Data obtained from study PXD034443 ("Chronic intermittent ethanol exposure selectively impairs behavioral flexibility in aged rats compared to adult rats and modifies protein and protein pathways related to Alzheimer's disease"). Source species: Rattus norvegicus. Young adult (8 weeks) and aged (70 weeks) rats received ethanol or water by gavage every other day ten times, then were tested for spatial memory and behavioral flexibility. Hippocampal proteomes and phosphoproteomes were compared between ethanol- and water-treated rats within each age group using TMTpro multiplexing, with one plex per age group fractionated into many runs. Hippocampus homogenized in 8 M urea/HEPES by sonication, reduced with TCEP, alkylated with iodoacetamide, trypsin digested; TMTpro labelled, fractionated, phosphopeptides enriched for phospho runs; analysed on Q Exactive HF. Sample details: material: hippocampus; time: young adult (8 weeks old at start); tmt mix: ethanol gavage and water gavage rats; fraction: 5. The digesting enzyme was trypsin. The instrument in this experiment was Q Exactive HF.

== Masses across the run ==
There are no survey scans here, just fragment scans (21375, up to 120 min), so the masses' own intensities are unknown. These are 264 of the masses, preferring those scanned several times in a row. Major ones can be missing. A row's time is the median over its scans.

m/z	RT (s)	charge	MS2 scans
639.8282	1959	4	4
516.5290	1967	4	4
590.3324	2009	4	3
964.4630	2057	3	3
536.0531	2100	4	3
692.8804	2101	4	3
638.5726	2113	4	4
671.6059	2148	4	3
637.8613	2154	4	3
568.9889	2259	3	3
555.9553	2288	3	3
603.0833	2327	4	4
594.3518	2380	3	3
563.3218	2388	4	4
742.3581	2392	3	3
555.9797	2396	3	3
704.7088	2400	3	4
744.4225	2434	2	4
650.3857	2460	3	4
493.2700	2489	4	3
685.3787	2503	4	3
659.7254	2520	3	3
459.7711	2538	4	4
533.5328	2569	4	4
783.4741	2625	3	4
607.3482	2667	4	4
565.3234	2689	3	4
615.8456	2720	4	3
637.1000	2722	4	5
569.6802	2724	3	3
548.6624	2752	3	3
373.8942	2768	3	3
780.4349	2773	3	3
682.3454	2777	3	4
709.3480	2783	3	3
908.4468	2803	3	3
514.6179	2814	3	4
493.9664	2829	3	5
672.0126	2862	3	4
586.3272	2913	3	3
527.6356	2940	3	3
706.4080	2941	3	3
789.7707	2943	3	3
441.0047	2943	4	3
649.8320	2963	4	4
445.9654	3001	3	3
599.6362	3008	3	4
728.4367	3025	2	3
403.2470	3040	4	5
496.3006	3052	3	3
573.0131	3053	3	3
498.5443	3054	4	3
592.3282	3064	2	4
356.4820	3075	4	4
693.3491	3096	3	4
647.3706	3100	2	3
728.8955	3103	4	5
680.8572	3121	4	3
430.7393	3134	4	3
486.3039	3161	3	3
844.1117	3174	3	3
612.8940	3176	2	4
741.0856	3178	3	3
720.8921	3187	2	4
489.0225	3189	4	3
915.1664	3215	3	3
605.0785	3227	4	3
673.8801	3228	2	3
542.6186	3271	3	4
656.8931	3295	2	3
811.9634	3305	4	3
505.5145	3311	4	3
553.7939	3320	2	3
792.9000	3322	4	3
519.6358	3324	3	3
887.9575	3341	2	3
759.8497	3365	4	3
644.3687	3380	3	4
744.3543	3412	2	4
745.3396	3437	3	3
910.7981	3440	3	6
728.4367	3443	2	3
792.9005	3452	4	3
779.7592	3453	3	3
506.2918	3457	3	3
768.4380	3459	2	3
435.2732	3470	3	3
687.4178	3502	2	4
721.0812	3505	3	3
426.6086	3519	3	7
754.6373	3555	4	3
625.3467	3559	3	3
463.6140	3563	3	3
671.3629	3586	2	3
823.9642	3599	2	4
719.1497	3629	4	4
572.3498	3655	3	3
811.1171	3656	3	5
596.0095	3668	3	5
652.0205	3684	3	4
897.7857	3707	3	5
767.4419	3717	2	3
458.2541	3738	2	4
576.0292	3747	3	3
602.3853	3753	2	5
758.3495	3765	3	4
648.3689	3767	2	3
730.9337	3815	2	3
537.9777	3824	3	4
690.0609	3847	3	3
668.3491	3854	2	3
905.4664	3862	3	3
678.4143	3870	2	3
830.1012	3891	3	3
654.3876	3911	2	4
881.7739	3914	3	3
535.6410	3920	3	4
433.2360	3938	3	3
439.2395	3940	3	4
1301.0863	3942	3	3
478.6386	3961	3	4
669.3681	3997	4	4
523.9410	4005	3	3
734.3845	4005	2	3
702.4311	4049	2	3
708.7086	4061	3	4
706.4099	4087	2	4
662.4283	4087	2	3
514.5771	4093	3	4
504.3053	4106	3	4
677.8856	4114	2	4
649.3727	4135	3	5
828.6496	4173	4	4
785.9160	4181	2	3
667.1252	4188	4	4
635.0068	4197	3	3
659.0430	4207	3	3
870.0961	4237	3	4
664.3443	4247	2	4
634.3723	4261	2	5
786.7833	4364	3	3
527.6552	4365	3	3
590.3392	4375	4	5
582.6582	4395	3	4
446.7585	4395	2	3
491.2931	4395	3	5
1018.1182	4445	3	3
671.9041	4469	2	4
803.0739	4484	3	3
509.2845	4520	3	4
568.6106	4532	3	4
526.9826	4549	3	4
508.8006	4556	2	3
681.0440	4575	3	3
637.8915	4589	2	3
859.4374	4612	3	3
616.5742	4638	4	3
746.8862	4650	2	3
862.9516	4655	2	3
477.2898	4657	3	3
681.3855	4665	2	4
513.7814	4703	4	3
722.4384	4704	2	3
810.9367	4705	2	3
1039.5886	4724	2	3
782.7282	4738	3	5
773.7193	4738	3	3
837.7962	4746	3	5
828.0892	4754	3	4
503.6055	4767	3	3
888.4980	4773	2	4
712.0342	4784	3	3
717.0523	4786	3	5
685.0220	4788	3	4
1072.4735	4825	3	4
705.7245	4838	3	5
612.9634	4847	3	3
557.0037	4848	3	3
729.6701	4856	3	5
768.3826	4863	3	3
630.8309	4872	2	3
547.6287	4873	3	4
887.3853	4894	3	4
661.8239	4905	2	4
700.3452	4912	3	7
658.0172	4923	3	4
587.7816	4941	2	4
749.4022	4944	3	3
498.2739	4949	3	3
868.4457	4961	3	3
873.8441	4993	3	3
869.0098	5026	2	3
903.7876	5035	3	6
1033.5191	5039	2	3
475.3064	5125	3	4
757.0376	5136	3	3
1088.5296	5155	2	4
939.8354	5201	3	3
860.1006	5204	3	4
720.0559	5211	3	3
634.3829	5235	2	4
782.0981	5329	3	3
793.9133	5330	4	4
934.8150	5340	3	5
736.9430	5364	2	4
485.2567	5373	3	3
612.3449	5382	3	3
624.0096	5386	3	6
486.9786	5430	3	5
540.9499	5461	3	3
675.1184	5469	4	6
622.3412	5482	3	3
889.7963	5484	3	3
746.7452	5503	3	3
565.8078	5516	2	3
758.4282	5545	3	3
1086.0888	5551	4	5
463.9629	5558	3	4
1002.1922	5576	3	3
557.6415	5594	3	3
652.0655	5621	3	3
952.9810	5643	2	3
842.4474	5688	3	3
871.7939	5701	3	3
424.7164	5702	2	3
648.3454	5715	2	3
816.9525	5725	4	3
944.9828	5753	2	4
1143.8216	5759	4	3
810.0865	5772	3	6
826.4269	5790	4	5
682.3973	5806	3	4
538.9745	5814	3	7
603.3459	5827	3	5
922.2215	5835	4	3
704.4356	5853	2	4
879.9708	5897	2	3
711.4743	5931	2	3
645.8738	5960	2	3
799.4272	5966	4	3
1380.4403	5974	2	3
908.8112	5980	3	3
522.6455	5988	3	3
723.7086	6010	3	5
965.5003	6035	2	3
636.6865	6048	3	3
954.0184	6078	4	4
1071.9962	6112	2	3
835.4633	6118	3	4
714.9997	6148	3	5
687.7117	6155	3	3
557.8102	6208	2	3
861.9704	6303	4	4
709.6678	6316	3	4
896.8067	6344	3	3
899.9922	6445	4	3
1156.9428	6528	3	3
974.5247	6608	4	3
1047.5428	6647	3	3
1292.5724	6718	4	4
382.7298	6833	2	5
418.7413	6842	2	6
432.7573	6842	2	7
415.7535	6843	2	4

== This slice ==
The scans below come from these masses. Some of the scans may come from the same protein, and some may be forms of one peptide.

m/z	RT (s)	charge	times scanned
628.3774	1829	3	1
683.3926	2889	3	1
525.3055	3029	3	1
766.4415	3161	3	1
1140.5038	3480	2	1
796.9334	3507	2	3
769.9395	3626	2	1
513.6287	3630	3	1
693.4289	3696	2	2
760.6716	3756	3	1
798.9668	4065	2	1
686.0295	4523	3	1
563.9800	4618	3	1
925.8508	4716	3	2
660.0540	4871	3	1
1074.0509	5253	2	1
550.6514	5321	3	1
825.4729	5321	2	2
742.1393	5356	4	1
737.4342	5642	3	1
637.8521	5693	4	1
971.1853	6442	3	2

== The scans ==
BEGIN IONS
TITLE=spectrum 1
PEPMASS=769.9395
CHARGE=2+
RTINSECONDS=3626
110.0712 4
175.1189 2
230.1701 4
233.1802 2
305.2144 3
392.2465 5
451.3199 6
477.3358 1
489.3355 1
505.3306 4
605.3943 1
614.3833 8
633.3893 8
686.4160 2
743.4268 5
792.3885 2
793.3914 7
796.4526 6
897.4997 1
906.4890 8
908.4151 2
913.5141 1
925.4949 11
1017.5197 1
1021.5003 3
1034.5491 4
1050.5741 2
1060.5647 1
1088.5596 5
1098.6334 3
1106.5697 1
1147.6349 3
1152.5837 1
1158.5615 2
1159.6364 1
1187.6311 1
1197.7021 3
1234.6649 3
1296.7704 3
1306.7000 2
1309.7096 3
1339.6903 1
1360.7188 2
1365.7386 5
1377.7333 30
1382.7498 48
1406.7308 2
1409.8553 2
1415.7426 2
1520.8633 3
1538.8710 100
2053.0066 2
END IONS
Explained peaks: 305.2144 cleaved tag | 392.2465 b1 | 451.3199 y1 | 477.3358 a2 | 505.3306 b2 | 605.3943 a3 | 614.3833 y2 | 633.3893 b3 | 743.4268 y3 | 796.4526 b4 | 897.4997 a5 | 906.4890 y4 | 925.4949 b5 | 1017.5197 y5-NH3 | 1034.5491 y5 | 1060.5647 a6 | 1088.5596 b6 | 1147.6349 y6 | 1538.8710 p
Peptide call: (tmtpro)-SLQYEYK(tmtpro), probability 0.99
Source protein: U5 small nuclear ribonucleoprotein 200 kDa helicase (Snrnp200, F1LNJ2)

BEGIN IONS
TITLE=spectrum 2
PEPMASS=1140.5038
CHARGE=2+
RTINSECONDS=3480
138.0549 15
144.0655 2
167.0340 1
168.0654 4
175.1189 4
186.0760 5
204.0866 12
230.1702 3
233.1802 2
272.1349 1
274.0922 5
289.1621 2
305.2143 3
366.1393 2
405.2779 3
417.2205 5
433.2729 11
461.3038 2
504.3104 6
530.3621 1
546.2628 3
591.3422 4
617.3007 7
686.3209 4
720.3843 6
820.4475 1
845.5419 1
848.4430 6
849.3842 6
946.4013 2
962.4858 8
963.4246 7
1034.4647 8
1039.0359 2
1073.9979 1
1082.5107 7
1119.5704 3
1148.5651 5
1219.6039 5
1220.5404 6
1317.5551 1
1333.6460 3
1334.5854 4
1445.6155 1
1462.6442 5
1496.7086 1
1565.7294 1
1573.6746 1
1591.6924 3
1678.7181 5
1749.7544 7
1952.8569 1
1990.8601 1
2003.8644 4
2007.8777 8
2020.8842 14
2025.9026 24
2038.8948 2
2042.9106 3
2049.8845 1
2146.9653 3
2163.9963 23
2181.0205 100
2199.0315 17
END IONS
Explained peaks: 175.1189 y1 | 272.1349 y2-NH3 | 289.1621 y2 | 305.2143 cleaved tag | 405.2779 a1 | 417.2205 y3 | 433.2729 b1 | 504.3104 b2 | 546.2628 y4 | 591.3422 b3 | 617.3007 y5 | 686.3209 y6-H3PO4 | 720.3843 b4 | 820.4475 a5 | 848.4430 b5 | 849.3842 y7-H3PO4 | 962.4858 b6 | 963.4246 y8-H3PO4 | 1034.4647 y9-H3PO4 | 1148.5651 b7 | 1219.6039 b8 | 1220.5404 y10-H3PO4 | 1333.6460 b9 | 1334.5854 y11-H3PO4 | 1462.6442 y12-H3PO4 | 1496.7086 b10 | 1565.7294 b11-H3PO4 | 1591.6924 y13-H3PO4 | 1678.7181 y14-H3PO4 | 1749.7544 y15-H3PO4
Peptide call: (tmtpro)-QASEQNWANYS(ph)AEQNR, probability 0.99
Source protein: Gap junction alpha-1 protein (Gja1, P08050)

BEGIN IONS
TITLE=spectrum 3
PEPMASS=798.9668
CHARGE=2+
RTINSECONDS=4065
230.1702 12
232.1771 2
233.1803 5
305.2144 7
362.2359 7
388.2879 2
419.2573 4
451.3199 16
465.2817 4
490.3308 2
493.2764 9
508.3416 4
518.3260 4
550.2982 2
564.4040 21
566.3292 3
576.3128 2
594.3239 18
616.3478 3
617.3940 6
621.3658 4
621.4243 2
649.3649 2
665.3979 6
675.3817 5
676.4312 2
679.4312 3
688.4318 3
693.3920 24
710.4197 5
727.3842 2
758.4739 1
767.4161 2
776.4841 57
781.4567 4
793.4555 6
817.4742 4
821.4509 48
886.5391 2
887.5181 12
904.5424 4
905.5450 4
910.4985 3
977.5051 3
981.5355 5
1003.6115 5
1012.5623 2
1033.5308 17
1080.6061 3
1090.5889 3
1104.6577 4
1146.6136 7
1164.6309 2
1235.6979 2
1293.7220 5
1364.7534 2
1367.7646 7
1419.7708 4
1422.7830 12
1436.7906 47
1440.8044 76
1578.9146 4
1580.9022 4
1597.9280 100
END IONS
Explained peaks: 305.2144 cleaved tag | 362.2359 b1 | 451.3199 y1 | 465.2817 a2 | 493.2764 b2 | 564.4040 y2 | 566.3292 a3 | 576.3128 b3-H2O | 594.3239 b3 | 665.3979 a4 | 675.3817 b4-H2O | 679.4312 y3 | 693.3920 b4 | 758.4739 y4-H2O | 776.4841 y4 | 793.4555 a5 | 821.4509 b5 | 886.5391 y5-H2O | 887.5181 y5-NH3 | 904.5424 y5 | 905.5450 y5 iso1 | 1003.6115 y6 | 1033.5308 b7 | 1104.6577 y7 | 1146.6136 b8 | 1235.6979 y8
Peptide call: (tmtpro)-GMTVQPDLK(tmtpro), probability 0.99
Source protein: NIPA-like domain containing 3 (Nipal3, A0A8I5YC77)

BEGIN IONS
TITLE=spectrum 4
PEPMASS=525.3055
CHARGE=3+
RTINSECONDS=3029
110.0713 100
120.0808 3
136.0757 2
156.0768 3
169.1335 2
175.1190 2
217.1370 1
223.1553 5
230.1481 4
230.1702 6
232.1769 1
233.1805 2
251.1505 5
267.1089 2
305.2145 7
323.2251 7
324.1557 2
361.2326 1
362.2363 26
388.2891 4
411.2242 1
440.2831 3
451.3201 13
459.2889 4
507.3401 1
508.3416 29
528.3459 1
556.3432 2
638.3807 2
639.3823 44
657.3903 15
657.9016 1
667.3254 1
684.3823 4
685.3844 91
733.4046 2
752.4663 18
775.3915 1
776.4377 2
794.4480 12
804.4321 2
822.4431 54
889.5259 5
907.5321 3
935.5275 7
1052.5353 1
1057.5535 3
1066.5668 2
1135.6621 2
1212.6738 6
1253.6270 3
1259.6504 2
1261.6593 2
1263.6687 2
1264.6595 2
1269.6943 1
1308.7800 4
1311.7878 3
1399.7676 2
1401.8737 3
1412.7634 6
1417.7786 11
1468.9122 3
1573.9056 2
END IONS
Explained peaks: 110.0713 H immonium | 223.1553 internal-HL-CO | 251.1505 internal-HL | 267.1089 internal-EH | 305.2145 cleaved tag | 324.1557 internal-PPE | 362.2363 b1 | 451.3201 y1 | 459.2889 b2 | 508.3416 y2 | 528.3459 a3 | 556.3432 b3 | 639.3823 y3 | 657.3903 a4 | 685.3844 b4 | 752.4663 y4 | 794.4480 a5 | 804.4321 b5-H2O | 822.4431 b5 | 889.5259 y5 | 907.5321 a6 | 935.5275 b6 | 1066.5668 b7 | 1212.6738 y8 | 1573.9056 p
Peptide call: (tmtpro)-GPPEHLMGK(tmtpro), probability 0.99
Source protein: Lysine-specific demethylase (Kdm3b, A0A8I5ZXX2)

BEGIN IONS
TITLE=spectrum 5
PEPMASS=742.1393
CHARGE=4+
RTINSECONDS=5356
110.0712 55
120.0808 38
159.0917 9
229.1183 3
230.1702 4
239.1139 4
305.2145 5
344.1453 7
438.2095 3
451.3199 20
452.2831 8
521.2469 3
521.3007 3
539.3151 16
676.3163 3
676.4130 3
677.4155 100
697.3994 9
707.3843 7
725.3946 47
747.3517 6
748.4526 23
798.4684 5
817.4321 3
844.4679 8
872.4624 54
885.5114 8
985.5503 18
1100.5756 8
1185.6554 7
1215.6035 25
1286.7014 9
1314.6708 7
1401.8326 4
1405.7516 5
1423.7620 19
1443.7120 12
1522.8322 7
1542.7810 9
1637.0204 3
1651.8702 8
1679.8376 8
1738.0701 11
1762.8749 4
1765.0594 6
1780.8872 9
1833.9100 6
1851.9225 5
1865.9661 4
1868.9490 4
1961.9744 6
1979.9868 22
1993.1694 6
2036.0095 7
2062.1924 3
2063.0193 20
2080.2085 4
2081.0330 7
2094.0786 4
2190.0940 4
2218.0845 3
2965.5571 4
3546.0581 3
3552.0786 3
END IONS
Explained peaks: 110.0712 H immonium | 120.0808 F immonium | 159.0917 W immonium | 229.1183 internal-ID | 239.1139 internal-HT | 305.2145 cleaved tag | 344.1453 internal-IDD | 438.2095 internal-HTAQ | 451.3199 y1 | 452.2831 b1 | 521.3007 b2-H2O | 539.3151 b2 | 677.4155 y3 | 697.3994 a3 | 707.3843 b3-H2O | 725.3946 b3 | 748.4526 y4 | 817.4321 y12-H2O²⁺ | 844.4679 a4 | 872.4624 b4 | 885.5114 y5 | 985.5503 b5 | 1100.5756 b6 | 1185.6554 y8 | 1215.6035 b7 | 1286.7014 y9 | 1314.6708 b8 | 1405.7516 y10-H2O | 1423.7620 y10 | 1443.7120 b9 | 1522.8322 y11 | 1542.7810 b10 | 1651.8702 y12 | 1679.8376 b11 | 1762.8749 b12-H2O | 1780.8872 b12 | 1833.9100 b13-H2O | 1851.9225 b13 | 1865.9661 y14 | 1961.9744 b14-H2O | 1979.9868 b14 | 2063.0193 b15-H2O | 2081.0330 b15 | 2094.0786 y16 | 2190.0940 a16 | 2218.0845 b16
Peptide call: (tmtpro)-FSWFIDDVEVHTAQTHAPEK(tmtpro), probability 0.99
Source protein: Ig gamma-2A chain C region (Igg-2a, P20760)

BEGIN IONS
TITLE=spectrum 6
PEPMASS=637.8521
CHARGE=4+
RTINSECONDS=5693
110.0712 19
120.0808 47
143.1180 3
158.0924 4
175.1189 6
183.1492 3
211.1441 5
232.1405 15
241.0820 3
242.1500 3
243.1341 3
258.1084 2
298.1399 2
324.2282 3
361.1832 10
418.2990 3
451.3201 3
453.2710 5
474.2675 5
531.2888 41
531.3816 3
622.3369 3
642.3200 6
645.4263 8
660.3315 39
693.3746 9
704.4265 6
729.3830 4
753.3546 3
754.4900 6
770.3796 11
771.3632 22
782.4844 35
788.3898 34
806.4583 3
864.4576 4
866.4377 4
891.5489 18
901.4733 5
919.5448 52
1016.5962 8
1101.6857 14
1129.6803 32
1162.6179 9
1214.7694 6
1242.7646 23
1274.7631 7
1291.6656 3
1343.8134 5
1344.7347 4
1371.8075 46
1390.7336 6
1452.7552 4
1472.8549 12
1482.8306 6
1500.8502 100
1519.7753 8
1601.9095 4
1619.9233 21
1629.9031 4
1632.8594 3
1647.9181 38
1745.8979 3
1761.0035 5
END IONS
Explained peaks: 110.0712 H immonium | 120.0808 F immonium | 158.0924 y1-NH3 | 175.1189 y1 | 183.1492 internal-PL-CO | 211.1441 internal-PL | 232.1405 y2 | 242.1500 internal-LQ | 243.1341 internal-LE | 258.1084 internal-QE | 324.2282 internal-PLL | 361.1832 y3 | 418.2990 b1 | 453.2710 internal-PLLE | 474.2675 y4 | 531.2888 y5 | 531.3816 b2 | 642.3200 y6-H2O | 645.4263 b3 | 660.3315 y6 | 729.3830 internal-PLLEEF | 754.4900 a4 | 770.3796 y7-H2O | 771.3632 y7-NH3 | 782.4844 b4 | 788.3898 y7 | 891.5489 a5 | 901.4733 y8 | 919.5448 b5 | 1016.5962 b6 | 1101.6857 a7 | 1129.6803 b7 | 1214.7694 a8 | 1242.7646 b8 | 1343.8134 a9 | 1371.8075 b9 | 1472.8549 a10 | 1482.8306 b10-H2O | 1500.8502 b10 | 1619.9233 a11 | 1629.9031 b11-H2O | 1647.9181 b11 | 1761.0035 b12
Peptide call: (tmtpro)-LLNHHPLLEEFLQEGLEGR, probability 0.99
Source protein: Seizure related 6 homolog (Sez6, F1MA42)

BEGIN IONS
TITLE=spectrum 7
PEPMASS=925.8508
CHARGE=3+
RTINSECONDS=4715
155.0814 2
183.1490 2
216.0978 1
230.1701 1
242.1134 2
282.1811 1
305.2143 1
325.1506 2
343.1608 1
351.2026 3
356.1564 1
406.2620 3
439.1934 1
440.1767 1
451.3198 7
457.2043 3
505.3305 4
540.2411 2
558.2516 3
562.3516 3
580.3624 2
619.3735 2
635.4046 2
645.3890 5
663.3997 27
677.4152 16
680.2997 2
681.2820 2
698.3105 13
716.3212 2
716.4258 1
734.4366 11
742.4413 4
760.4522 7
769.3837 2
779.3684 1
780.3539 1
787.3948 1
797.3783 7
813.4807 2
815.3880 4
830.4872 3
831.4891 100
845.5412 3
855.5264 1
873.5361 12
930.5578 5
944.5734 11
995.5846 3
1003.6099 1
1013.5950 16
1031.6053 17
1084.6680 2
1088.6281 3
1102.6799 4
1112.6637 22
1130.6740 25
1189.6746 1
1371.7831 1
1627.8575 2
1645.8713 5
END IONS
Explained peaks: 155.0814 internal-PG | 216.0978 internal-TN | 242.1134 internal-PGS | 282.1811 internal-PIA | 305.2143 cleaved tag | 343.1608 internal-PGST | 351.2026 internal-VPGP | 406.2620 b1 | 451.3198 y1 | 457.2043 internal-PGSTN | 505.3305 b2 | 558.2516 internal-PGSTNT | 562.3516 b3 | 580.3624 y2 | 635.4046 a4 | 645.3890 b4-H2O | 663.3997 b4 | 677.4152 y3 | 716.4258 y4-H2O | 734.4366 y4 | 742.4413 b5-H2O | 760.4522 b5 | 813.4807 y5-H2O | 831.4891 y5 | 845.5412 a6 | 855.5264 b6-H2O | 873.5361 b6 | 930.5578 y6 | 944.5734 b7 | 1003.6099 a8 | 1013.5950 b8-H2O | 1031.6053 b8 | 1088.6281 y8 | 1102.6799 a9 | 1112.6637 b9-H2O | 1130.6740 b9 | 1189.6746 y9 | 1371.7831 b12 | 1627.8575 y14-H2O | 1645.8713 y14
Peptide call: (tmtpro)-TVGTPIASVPGSTNTGTVPGPEK(tmtpro), probability 0.95
Source protein: 26S proteasome non-ATPase regulatory subunit 1 (Psmd1, O88761)

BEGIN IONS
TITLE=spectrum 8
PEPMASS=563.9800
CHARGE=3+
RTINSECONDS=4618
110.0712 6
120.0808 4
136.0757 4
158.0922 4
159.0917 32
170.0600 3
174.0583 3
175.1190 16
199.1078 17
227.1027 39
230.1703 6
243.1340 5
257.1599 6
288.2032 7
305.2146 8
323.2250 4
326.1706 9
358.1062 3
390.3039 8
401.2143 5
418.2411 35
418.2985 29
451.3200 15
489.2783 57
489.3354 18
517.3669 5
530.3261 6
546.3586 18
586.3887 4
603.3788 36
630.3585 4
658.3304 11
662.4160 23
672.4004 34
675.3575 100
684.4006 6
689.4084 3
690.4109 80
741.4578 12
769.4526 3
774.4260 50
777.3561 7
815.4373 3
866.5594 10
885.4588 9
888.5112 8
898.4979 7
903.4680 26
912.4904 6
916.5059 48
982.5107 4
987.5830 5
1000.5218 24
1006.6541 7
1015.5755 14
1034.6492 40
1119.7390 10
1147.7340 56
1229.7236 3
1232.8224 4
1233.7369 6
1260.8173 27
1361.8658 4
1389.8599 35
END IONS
Explained peaks: 158.0922 y1-NH3 | 159.0917 W immonium | 175.1190 y1 | 199.1078 internal-PE-CO | 227.1027 internal-PE | 257.1599 y2-NH3 | 305.2146 cleaved tag | 326.1706 internal-PEV | 390.3039 a1 | 401.2143 y4-NH3 | 418.2411 y4 | 418.2985 b1 | 489.2783 y5 | 489.3354 b2 | 546.3586 b3 | 603.3788 b4 | 658.3304 y6-NH3 | 662.4160 a5 | 672.4004 b5-H2O | 675.3575 y6 | 690.4109 b5 | 769.4526 b6-H2O | 774.4260 y7 | 885.4588 y8-H2O | 888.5112 a7 | 898.4979 b7-H2O | 903.4680 y8 | 916.5059 b7 | 982.5107 y9-H2O | 987.5830 a8 | 1000.5218 y9 | 1015.5755 b8
Peptide call: (tmtpro)-LAGGSPEVWAGSVR, probability 0.99
Source protein: MIA SH3 domain ER export factor 3 (Mia3, A0ABK0LMS4)

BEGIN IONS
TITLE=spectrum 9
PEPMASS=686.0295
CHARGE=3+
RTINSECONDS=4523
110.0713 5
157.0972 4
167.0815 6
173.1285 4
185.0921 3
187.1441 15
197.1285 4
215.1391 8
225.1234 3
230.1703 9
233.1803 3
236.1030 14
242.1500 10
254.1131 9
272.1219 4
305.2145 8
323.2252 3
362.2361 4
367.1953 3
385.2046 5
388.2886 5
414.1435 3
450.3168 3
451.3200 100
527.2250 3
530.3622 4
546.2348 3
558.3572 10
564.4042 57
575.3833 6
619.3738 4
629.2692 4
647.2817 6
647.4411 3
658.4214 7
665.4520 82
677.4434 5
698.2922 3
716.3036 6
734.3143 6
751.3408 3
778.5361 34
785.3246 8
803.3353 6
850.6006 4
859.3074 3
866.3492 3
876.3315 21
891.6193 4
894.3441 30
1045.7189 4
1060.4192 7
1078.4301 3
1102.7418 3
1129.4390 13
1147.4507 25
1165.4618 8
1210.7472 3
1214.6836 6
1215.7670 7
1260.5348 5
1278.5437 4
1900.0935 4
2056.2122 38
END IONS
Explained peaks: 157.0972 internal-PS-CO | 167.0815 internal-PS-H2O | 185.0921 internal-PS | 187.1441 internal-IT-CO | 197.1285 internal-IT-H2O | 215.1391 internal-IT | 225.1234 b2-NH3 | 242.1500 b2 | 254.1131 internal-PSS-H2O | 272.1219 internal-PSS | 305.2145 cleaved tag | 451.3200 y1 | 546.2348 b5 | 564.4042 y2 | 629.2692 b6-H2O | 647.2817 b6 | 647.4411 y3-H2O | 665.4520 y3 | 716.3036 b7-H2O | 734.3143 b7 | 778.5361 y4 | 866.3492 a8 | 876.3315 b8-H2O | 891.6193 y5 | 894.3441 b8 | 1060.4192 b10-H2O | 1078.4301 b10 | 1147.4507 b11-H2O | 1165.4618 b11 | 1260.5348 b12-H2O | 1278.5437 b12
Peptide call: LQGSC(cam)TSC(cam)PSSIITLK(tmtpro), probability 0.99
Source protein: NFU1 iron-sulfur cluster scaffold homolog, mitochondrial (Nfu1, D3ZA85)

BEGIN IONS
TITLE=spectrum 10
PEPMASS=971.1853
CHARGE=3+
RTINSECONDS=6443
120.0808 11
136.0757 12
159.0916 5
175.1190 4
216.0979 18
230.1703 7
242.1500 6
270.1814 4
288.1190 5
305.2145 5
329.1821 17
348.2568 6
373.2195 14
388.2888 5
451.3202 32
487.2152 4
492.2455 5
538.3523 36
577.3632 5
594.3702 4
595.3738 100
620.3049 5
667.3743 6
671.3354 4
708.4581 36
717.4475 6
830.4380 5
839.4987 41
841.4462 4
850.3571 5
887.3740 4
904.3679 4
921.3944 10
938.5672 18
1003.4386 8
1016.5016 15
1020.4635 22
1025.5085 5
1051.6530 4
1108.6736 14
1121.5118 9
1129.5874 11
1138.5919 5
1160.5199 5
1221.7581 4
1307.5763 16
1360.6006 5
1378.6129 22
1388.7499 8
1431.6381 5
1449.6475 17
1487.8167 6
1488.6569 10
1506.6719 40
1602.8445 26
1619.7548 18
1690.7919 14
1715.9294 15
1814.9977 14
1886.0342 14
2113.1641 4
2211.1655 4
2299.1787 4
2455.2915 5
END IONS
Explained peaks: 136.0757 Y immonium | 216.0979 b2 | 242.1500 internal-AGL | 270.1814 internal-GLV | 288.1190 internal-TGE | 305.2145 cleaved tag | 329.1821 b3 | 451.3202 y1 | 492.2455 b4 | 538.3523 y2 | 577.3632 y3-H2O | 595.3738 y3 | 620.3049 b5 | 708.4581 y4 | 839.4987 y5 | 850.3571 b7 | 904.3679 b8-NH3 | 921.3944 b8 | 938.5672 y6 | 1003.4386 b9-NH3 | 1020.4635 b9 | 1051.6530 y7 | 1108.6736 y8 | 1121.5118 b10 | 1160.5199 b11-H2O | 1221.7581 y9 | 1307.5763 b12 | 1360.6006 b13-H2O | 1378.6129 b13 | 1431.6381 b14-H2O | 1449.6475 b14 | 1488.6569 b15-H2O | 1506.6719 b15 | 1619.7548 b16 | 1690.7919 b17 | 2299.1787 b23-H2O
Peptide call: TNLYQDDAVTGEAAGLALGLVMLGSK(tmtpro), probability 0.99
Source protein: 26S proteasome non-ATPase regulatory subunit 1 (Psmd1, O88761)

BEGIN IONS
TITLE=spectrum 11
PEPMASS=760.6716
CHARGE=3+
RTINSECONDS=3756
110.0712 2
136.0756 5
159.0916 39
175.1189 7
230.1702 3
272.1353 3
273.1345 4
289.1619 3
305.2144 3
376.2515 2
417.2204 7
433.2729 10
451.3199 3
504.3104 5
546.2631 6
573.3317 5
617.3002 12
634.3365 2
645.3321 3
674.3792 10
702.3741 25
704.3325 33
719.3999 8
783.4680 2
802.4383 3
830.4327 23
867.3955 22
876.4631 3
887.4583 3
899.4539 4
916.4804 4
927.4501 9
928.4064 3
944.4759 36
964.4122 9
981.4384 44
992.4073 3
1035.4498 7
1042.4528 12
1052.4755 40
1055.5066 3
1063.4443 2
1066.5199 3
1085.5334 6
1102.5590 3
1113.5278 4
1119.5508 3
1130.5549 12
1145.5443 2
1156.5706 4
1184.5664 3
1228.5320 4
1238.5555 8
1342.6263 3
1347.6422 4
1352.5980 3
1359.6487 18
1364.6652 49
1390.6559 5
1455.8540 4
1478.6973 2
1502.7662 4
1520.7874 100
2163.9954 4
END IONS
The same neutral mass as scan 2, at another charge, but 5 min later. A modification may sit on another residue here, which would move the fragments between the two sites. Shared peaks include scan 2's b1, b2, y1, y2, y3, y4 and y5.
Explained peaks: 136.0756 Y immonium | 159.0916 W immonium | 175.1189 y1 | 272.1353 y2-NH3 | 289.1619 y2 | 305.2144 cleaved tag | 417.2204 y3 | 433.2729 b1 | 504.3104 b2 | 546.2631 y4 | 573.3317 b3-H3PO4 | 617.3002 y5 | 702.3741 b4-H3PO4 | 704.3325 y6 | 830.4327 b5-H3PO4 | 867.3955 y7 | 928.4064 b5 | 944.4759 b6-H3PO4 | 964.4122 y8-NH3 | 981.4384 y8 | 1035.4498 y9-NH3 | 1042.4528 b6 | 1052.4755 y9 | 1130.5549 b7-H3PO4 | 1228.5320 b7 | 1238.5555 y10 | 1352.5980 y11 | 1478.6973 b10-H3PO4
Peptide call: (tmtpro)-QAS(ph)EQNWANYSAEQNR, probability 0.99
Source protein: Gap junction alpha-1 protein (Gja1, P08050)

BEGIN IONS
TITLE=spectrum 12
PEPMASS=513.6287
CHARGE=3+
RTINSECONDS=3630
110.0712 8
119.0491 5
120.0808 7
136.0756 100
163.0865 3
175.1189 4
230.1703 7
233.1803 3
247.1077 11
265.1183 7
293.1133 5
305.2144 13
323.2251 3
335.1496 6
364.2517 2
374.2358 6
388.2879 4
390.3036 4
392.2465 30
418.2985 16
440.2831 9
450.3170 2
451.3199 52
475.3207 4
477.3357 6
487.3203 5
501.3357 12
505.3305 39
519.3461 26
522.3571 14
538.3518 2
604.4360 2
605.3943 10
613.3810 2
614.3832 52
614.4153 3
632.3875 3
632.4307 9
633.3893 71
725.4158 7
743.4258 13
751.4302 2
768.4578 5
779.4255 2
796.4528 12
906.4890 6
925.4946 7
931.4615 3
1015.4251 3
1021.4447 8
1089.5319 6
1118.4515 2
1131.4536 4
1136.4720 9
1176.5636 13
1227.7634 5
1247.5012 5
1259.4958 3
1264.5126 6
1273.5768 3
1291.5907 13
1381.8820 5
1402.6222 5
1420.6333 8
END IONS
The same neutral mass as scan 1, at another charge and at about the same time. The peaks in common include scan 1's b2, b3, b4, b5, y1, y2, y3 and y4.
Explained peaks: 136.0756 Y immonium | 265.1183 internal-YE-CO | 293.1133 internal-YE | 305.2144 cleaved tag | 364.2517 a1 | 392.2465 b1 | 451.3199 y1 | 477.3357 a2 | 487.3203 b2-H2O | 505.3305 b2 | 605.3943 a3 | 614.3832 y2 | 633.3893 b3 | 725.4158 y3-H2O | 743.4258 y3 | 768.4578 a4 | 779.4255 b4-NH3 | 796.4528 b4 | 906.4890 y4 | 925.4946 b5
Peptide call: (tmtpro)-SLQYEYK(tmtpro), probability 0.99
Source protein: U5 small nuclear ribonucleoprotein 200 kDa helicase (Snrnp200, F1LNJ2)

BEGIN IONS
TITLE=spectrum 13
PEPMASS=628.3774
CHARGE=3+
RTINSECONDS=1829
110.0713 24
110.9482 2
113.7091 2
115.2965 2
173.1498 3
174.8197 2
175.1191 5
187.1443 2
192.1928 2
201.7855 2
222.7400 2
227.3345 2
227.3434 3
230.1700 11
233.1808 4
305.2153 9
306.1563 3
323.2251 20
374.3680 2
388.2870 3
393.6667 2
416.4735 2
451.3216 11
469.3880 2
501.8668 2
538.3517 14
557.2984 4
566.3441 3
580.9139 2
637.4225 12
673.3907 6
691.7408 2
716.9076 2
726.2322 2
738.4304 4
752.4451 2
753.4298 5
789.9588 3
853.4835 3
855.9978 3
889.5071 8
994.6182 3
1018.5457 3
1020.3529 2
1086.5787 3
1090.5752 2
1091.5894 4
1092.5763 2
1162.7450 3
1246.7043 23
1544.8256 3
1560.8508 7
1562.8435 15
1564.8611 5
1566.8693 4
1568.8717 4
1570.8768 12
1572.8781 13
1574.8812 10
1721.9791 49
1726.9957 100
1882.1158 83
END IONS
Explained peaks: 110.0713 H immonium | 305.2153 cleaved tag | 451.3216 y1 | 538.3517 y2 | 566.3441 b5²⁺ | 637.4225 y3 | 673.3907 b7²⁺ | 716.9076 b8²⁺ | 752.4451 y4 | 889.5071 y5 | 994.6182 b4 | 1018.5457 y6 | 1246.7043 b6
Peptide call: (tmtpro)-GK(tmtpro)AEHDVSK(tmtpro), probability 0.99
Source protein: Transforming, acidic coiled-coil containing protein 1 (Tacc1, A0ABK0LGK2)

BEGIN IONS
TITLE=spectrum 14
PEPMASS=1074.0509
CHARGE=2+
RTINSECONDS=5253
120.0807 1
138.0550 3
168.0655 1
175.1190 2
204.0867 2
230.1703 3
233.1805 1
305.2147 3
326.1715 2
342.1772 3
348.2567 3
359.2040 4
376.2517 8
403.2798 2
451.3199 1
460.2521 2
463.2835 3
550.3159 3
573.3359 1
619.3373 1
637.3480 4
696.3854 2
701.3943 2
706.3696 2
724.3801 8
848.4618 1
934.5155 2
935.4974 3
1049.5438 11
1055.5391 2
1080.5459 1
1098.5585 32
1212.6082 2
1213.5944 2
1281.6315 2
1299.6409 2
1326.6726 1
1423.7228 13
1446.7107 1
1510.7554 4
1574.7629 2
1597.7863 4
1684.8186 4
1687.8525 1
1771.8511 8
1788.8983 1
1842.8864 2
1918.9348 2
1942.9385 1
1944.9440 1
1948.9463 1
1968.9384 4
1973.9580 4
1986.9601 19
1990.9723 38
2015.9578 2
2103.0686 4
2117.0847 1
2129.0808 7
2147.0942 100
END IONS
Explained peaks: 120.0807 F immonium | 175.1190 y1 | 305.2147 cleaved tag | 326.1715 internal-PLD | 342.1772 y3-NH3 | 348.2567 a1 | 359.2040 y3 | 376.2517 b1 | 460.2521 y4 | 463.2835 b2 | 550.3159 b3 | 573.3359 y5 | 619.3373 b4-H2O | 637.3480 b4 | 696.3854 a5 | 701.3943 y6 | 706.3696 b5-H2O | 724.3801 b5 | 848.4618 y7 | 934.5155 b7 | 935.4974 y8 | 1049.5438 b8 | 1080.5459 y9-H2O | 1098.5585 y9 | 1212.6082 b9 | 1213.5944 y10 | 1281.6315 b10-H2O | 1299.6409 b10 | 1326.6726 y11 | 1423.7228 y12 | 1446.7107 b11 | 1510.7554 y13 | 1574.7629 b12 | 1597.7863 y14 | 1684.8186 y15 | 1687.8525 b13 | 1771.8511 y16 | 1788.8983 b14 | 2147.0942 p
Peptide call: (tmtpro)-ASSSSPLDYSFQLTPSR, probability 0.99
Source protein: Serine/threonine-protein kinase PAK 5 (Pak5, D4A280)

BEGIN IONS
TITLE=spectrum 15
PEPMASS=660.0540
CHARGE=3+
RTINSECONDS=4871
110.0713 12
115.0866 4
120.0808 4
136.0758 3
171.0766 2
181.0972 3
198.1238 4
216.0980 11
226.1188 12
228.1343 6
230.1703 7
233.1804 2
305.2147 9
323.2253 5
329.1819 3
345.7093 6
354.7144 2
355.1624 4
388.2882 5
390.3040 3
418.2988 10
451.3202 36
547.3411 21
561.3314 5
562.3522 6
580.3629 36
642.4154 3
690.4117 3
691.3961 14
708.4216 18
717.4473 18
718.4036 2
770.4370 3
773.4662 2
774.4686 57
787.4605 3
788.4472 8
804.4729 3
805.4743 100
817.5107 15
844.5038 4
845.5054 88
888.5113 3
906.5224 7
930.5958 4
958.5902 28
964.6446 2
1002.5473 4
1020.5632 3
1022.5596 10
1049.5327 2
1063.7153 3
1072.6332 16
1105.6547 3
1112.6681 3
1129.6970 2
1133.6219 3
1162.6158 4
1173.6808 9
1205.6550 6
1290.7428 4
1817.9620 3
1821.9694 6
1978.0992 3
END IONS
Explained peaks: 198.1238 internal-PQ-CO | 216.0980 internal-NT | 226.1188 internal-PQ | 228.1343 internal-LN | 305.2147 cleaved tag | 329.1819 internal-LNT | 345.7093 y3-H2O²⁺ | 354.7144 y3²⁺ | 355.1624 internal-PQE | 390.3040 a1 | 418.2988 b1 | 451.3202 y1 | 547.3411 b2 | 562.3522 y2-H2O | 580.3629 y2 | 642.4154 b3-H2O | 690.4117 y3-H2O | 691.3961 y3-NH3 | 708.4216 y3 | 717.4473 b4 | 774.4686 b5 | 787.4605 y4-H2O | 788.4472 y4-NH3 | 805.4743 y4 | 817.5107 a6 | 845.5054 b6 | 888.5113 y5-H2O | 906.5224 y5 | 930.5958 a7 | 958.5902 b7 | 1002.5473 y6-H2O | 1020.5632 y6 | 1072.6332 b8 | 1173.6808 b9
Peptide call: (tmtpro)-LELGGALNTPQEK(tmtpro), probability 0.99
Source protein: Bardet-Biedl syndrome 7 protein homolog (Bbs7, Q66H90)

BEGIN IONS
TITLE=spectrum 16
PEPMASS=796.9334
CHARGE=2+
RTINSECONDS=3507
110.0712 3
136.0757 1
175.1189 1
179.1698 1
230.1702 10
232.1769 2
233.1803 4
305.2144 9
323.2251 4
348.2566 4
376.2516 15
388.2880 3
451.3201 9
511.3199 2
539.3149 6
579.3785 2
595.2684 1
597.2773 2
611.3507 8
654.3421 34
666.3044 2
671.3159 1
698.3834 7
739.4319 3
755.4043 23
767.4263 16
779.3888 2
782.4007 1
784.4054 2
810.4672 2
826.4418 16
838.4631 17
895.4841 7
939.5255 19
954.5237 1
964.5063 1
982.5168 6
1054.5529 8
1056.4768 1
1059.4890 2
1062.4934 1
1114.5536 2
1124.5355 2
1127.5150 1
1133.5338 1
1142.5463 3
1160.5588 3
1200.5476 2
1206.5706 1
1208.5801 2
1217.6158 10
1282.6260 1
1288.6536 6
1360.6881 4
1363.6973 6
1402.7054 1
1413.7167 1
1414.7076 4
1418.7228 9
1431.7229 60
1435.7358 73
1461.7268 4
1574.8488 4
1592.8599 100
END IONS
Explained peaks: 136.0757 Y immonium | 305.2144 cleaved tag | 348.2566 a1 | 376.2516 b1 | 451.3201 y1 | 511.3199 a2 | 539.3149 b2 | 611.3507 y2 | 654.3421 b3 | 698.3834 y3 | 739.4319 a4 | 755.4043 y4 | 767.4263 b4 | 810.4672 a5 | 826.4418 y5 | 838.4631 b5 | 895.4841 b6 | 939.5255 y6 | 954.5237 a7 | 964.5063 b7-H2O | 982.5168 b7 | 1054.5529 y7 | 1114.5536 a8 | 1124.5355 b8-H2O | 1142.5463 b8 | 1217.6158 y8 | 1592.8599 p
Peptide call: (tmtpro)-AYDLAGSC(cam)K(tmtpro), probability 0.99
Source protein: DNA topoisomerase 2 (Top2b, A0A8I5Y7L4)

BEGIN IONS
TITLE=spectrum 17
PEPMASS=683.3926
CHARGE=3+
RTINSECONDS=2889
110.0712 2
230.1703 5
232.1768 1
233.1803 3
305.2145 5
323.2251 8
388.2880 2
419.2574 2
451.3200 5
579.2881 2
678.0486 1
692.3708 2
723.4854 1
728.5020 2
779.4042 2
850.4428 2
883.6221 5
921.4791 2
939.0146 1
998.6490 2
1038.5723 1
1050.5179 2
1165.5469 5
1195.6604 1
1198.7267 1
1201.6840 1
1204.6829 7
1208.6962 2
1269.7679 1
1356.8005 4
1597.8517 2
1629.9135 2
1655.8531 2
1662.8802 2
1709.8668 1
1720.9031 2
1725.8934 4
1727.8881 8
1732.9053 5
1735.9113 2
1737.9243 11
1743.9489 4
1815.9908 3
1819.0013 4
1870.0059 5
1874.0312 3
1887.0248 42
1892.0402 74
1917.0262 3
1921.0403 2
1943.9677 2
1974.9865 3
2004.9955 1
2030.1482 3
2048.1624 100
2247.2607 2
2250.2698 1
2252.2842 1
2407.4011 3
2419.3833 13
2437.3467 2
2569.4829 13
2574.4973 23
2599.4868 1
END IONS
Explained peaks: 305.2145 cleaved tag | 419.2574 b1 | 451.3200 y1 | 579.2881 b2 | 692.3708 b3 | 779.4042 b4 | 850.4428 b5 | 883.6221 y2 | 921.4791 b6 | 998.6490 y3 | 1050.5179 b7 | 1165.5469 b8 | 1198.7267 y5 | 1269.7679 y6 | 1356.8005 y7 | 1597.8517 b9 | 1629.9135 y9 | 2048.1624 p
Peptide call: (tmtpro)-NC(cam)LSAAEDK(tmtpro)K(tmtpro), probability 0.90
Source protein: Core histone macro-H2A (Macroh2a2, B1WC28)

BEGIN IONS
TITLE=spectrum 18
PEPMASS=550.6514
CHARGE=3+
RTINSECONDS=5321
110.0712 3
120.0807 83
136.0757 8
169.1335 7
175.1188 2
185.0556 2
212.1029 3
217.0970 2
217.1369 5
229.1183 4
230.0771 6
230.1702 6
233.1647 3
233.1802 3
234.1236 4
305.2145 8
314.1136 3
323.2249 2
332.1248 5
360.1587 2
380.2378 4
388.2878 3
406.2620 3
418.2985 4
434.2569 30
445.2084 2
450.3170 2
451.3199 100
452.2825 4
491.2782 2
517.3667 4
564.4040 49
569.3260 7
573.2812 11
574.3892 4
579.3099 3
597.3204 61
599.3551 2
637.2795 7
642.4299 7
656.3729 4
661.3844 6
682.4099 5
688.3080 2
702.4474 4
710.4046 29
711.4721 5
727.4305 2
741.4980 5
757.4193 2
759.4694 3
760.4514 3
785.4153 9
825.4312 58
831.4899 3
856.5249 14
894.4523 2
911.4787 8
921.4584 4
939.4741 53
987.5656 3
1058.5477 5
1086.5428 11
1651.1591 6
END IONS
Explained peaks: 120.0807 F immonium | 136.0757 Y immonium | 229.1183 internal-LD | 230.0771 internal-DN | 305.2145 cleaved tag | 406.2620 a1 | 434.2569 b1 | 451.3199 y1 | 564.4040 y2 | 569.3260 a2 | 579.3099 b2-H2O | 597.3204 b2 | 682.4099 a3 | 710.4046 b3 | 711.4721 y3 | 825.4312 b4 | 911.4787 a5 | 921.4584 b5-H2O | 939.4741 b5 | 1058.5477 a6 | 1086.5428 b6
Peptide call: (tmtpro)-EYLDNFIK(tmtpro), probability 0.99
Source protein: Serine/threonine-protein kinase PAK 5 (Pak5, D4A280)

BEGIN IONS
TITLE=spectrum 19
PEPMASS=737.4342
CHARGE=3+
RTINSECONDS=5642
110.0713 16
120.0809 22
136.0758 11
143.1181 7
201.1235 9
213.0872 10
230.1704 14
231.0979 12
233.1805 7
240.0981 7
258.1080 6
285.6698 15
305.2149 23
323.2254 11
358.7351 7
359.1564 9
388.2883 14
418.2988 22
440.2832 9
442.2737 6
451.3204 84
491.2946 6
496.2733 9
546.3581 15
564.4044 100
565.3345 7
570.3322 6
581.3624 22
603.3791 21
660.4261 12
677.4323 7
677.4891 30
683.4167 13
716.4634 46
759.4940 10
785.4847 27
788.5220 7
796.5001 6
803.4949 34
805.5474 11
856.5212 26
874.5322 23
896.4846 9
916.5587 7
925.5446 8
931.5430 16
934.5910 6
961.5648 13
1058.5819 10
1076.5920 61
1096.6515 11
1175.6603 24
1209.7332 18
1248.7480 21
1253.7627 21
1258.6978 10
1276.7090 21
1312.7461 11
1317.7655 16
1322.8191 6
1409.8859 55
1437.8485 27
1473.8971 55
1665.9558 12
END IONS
Explained peaks: 201.1235 internal-LS | 213.0872 internal-TE-H2O | 231.0979 internal-TE | 240.0981 internal-EQ-H2O | 258.1080 internal-EQ | 305.2149 cleaved tag | 359.1564 internal-TEQ | 418.2988 b1 | 451.3204 y1 | 546.3581 b2 | 564.4044 y2 | 603.3791 b3 | 677.4891 y3 | 716.4634 b4 | 785.4847 b5-H2O | 788.5220 y4-NH3 | 803.4949 b5 | 805.5474 y4 | 856.5212 b6-H2O | 874.5322 b6 | 934.5910 y5 | 961.5648 b7 | 1058.5819 b8-H2O | 1076.5920 b8 | 1175.6603 b9 | 1258.6978 b10-H2O | 1276.7090 b10
Peptide call: (tmtpro)-LQGLSASDVTEQIIK(tmtpro), probability 0.99
Source protein: RCG46680, isoform CRA_b (rCG_46680, A6IY09)

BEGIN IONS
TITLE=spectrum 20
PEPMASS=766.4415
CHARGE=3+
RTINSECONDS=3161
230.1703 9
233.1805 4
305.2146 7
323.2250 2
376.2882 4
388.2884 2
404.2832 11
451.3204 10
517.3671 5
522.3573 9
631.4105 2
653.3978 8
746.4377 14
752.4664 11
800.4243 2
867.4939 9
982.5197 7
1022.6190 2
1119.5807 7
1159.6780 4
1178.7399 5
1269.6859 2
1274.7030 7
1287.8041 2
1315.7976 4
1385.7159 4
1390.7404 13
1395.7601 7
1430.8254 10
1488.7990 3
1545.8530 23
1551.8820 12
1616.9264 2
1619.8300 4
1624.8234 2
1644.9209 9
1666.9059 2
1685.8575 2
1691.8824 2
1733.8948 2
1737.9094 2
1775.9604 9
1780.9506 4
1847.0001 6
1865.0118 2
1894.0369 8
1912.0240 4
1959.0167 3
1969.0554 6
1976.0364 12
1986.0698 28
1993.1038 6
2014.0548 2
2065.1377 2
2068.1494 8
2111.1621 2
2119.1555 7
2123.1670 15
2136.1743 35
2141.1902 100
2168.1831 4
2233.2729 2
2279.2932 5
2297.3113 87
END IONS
Explained peaks: 305.2146 cleaved tag | 376.2882 a1 | 404.2832 b1 | 451.3204 y1 | 517.3671 b2 | 522.3573 y2 | 631.4105 b3 | 653.3978 y3 | 746.4377 b4 | 752.4664 y4 | 800.4243 internal-DK(tmtpro)HD | 867.4939 y5 | 982.5197 y6 | 1119.5807 y7 | 1178.7399 b5 | 1287.8041 a6 | 1315.7976 b6 | 1430.8254 b7 | 1545.8530 b8 | 1551.8820 y8 | 1616.9264 a9 | 1644.9209 b9 | 1666.9059 y9 | 1775.9604 b10 | 1780.9506 y10 | 1847.0001 b11 | 1894.0369 y11 | 2297.3113 p
Peptide call: (tmtpro)-VINDK(tmtpro)HDDVMAK(tmtpro), probability 0.99
Source protein: 26S proteasome non-ATPase regulatory subunit 1 (Psmd1, O88761)

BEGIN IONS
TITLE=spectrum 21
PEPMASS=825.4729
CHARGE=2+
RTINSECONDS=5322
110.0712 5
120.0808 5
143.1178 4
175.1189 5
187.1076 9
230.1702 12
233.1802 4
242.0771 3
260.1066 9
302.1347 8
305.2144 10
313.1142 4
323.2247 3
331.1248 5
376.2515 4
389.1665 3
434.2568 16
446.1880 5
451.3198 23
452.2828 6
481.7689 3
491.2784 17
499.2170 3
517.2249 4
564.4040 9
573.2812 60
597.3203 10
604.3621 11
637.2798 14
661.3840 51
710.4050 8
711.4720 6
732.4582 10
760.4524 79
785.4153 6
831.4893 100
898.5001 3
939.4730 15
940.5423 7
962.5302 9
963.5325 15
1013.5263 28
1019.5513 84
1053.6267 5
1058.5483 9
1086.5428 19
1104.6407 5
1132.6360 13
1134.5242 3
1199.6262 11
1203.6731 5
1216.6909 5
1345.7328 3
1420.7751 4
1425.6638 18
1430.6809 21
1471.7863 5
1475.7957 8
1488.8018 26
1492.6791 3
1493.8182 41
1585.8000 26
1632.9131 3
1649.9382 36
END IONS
The same neutral mass as scan 18, at another charge and at about the same time. The peaks in common include scan 18's b1, b2, b3, b5, b6, y1, y2 and y3.
Explained peaks: 120.0808 F immonium | 305.2144 cleaved tag | 434.2568 b1 | 451.3198 y1 | 564.4040 y2 | 597.3203 b2 | 710.4050 b3 | 711.4720 y3 | 939.4730 b5 | 940.5423 y5 | 1053.6267 y6 | 1058.5483 a6 | 1086.5428 b6 | 1199.6262 b7 | 1216.6909 y7 | 1649.9382 p
Peptide call: (tmtpro)-EYLDNFIK(tmtpro), probability 0.90
Source protein: Serine/threonine-protein kinase PAK 5 (Pak5, D4A280)
Likely co-fragmented peptide: (tmtpro)-FFGEIDPSM(ox)MR (2+), giving 175.1189 y1 | 637.2798 y5 | 785.4153 b4 | 898.5001 b5 | 1013.5263 b6

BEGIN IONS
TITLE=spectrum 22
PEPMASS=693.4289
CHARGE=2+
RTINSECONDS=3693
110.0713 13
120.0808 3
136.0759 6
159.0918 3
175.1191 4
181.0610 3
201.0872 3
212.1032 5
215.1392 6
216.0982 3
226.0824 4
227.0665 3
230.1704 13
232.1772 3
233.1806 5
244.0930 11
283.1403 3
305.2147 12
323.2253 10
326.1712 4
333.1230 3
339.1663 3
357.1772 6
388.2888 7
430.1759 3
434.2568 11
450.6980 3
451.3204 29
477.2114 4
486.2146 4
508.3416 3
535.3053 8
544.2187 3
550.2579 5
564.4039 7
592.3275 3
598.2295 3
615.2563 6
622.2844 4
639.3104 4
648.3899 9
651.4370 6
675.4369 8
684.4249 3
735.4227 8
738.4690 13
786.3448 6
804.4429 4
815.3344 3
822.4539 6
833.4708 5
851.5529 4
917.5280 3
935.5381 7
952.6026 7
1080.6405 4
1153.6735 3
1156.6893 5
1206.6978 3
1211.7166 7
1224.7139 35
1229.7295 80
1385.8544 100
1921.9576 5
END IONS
Explained peaks: 305.2147 cleaved tag | 434.2568 b1 | 451.3204 y1 | 535.3053 b2 | 564.4039 y2 | 648.3899 b3 | 651.4370 y3 | 684.4249 p-H2O²⁺ | 735.4227 b4 | 738.4690 y4 | 804.4429 b5-H2O | 822.4539 b5 | 851.5529 y5 | 917.5280 b6-H2O | 935.5381 b6 | 952.6026 y6 | 1385.8544 p
Peptide call: (tmtpro)-ETISSLK(tmtpro), probability 0.95
Source protein: Mitotic arrest deficient 1 like 1 (Mad1l1, A0A8I6A596)

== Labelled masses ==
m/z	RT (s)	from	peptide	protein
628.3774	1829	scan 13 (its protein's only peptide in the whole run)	(tmtpro)-GK(tmtpro)AEHDVSK(tmtpro)	Tacc1 (rests on one peptide)
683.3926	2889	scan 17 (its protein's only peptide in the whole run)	(tmtpro)-NC(cam)LSAAEDK(tmtpro)K(tmtpro)	Macroh2a2 (rests on one peptide)
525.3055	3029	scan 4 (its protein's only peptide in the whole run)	(tmtpro)-GPPEHLMGK(tmtpro)	Kdm3b (rests on one peptide)
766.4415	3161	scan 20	(tmtpro)-VINDK(tmtpro)HDDVMAK(tmtpro)	Psmd1
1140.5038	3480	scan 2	(tmtpro)-QASEQNWANYS(ph)AEQNR	Gja1
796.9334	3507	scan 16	(tmtpro)-AYDLAGSC(cam)K(tmtpro)	Top2b
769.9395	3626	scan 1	(tmtpro)-SLQYEYK(tmtpro)	Snrnp200
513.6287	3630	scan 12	(tmtpro)-SLQYEYK(tmtpro)	Snrnp200
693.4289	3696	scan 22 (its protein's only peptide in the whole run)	(tmtpro)-ETISSLK(tmtpro)	Mad1l1 (rests on one peptide)
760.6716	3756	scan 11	(tmtpro)-QAS(ph)EQNWANYSAEQNR	Gja1
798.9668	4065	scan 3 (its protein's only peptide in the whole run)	(tmtpro)-GMTVQPDLK(tmtpro)	Nipal3 (rests on one peptide)
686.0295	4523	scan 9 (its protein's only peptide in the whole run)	LQGSC(cam)TSC(cam)PSSIITLK(tmtpro)	Nfu1 (rests on one peptide)
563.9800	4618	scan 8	(tmtpro)-LAGGSPEVWAGSVR	Mia3
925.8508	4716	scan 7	(tmtpro)-TVGTPIASVPGSTNTGTVPGPEK(tmtpro)	Psmd1
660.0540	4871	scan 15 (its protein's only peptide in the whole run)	(tmtpro)-LELGGALNTPQEK(tmtpro)	Bbs7 (rests on one peptide)
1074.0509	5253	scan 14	(tmtpro)-ASSSSPLDYSFQLTPSR	Pak5
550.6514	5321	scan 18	(tmtpro)-EYLDNFIK(tmtpro)	Pak5
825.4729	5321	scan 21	(tmtpro)-EYLDNFIK(tmtpro)	Pak5
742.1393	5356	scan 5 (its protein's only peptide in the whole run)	(tmtpro)-FSWFIDDVEVHTAQTHAPEK(tmtpro)	Igg-2a (rests on one peptide)
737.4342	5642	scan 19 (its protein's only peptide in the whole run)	(tmtpro)-LQGLSASDVTEQIIK(tmtpro)	RCG46680, isoform CRA_b (A6IY09) (rests on one peptide)
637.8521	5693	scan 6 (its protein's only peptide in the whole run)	(tmtpro)-LLNHHPLLEEFLQEGLEGR	Sez6 (rests on one peptide)
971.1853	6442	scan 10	TNLYQDDAVTGEAAGLALGLVMLGSK(tmtpro)	Psmd1

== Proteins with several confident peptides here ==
- Scans 7, 10 and 20: 3 peptides of 26S proteasome non-ATPase regulatory subunit 1 (Psmd1, O88761). These scans cover residues 270-292, 499-524 and 716-727 of its 953 residues.
- Scans 14, 18 and 21: 2 peptides of Serine/threonine-protein kinase PAK 5 (Pak5, D4A280). These scans cover residues 222-238 and 446-453 of its 718 residues.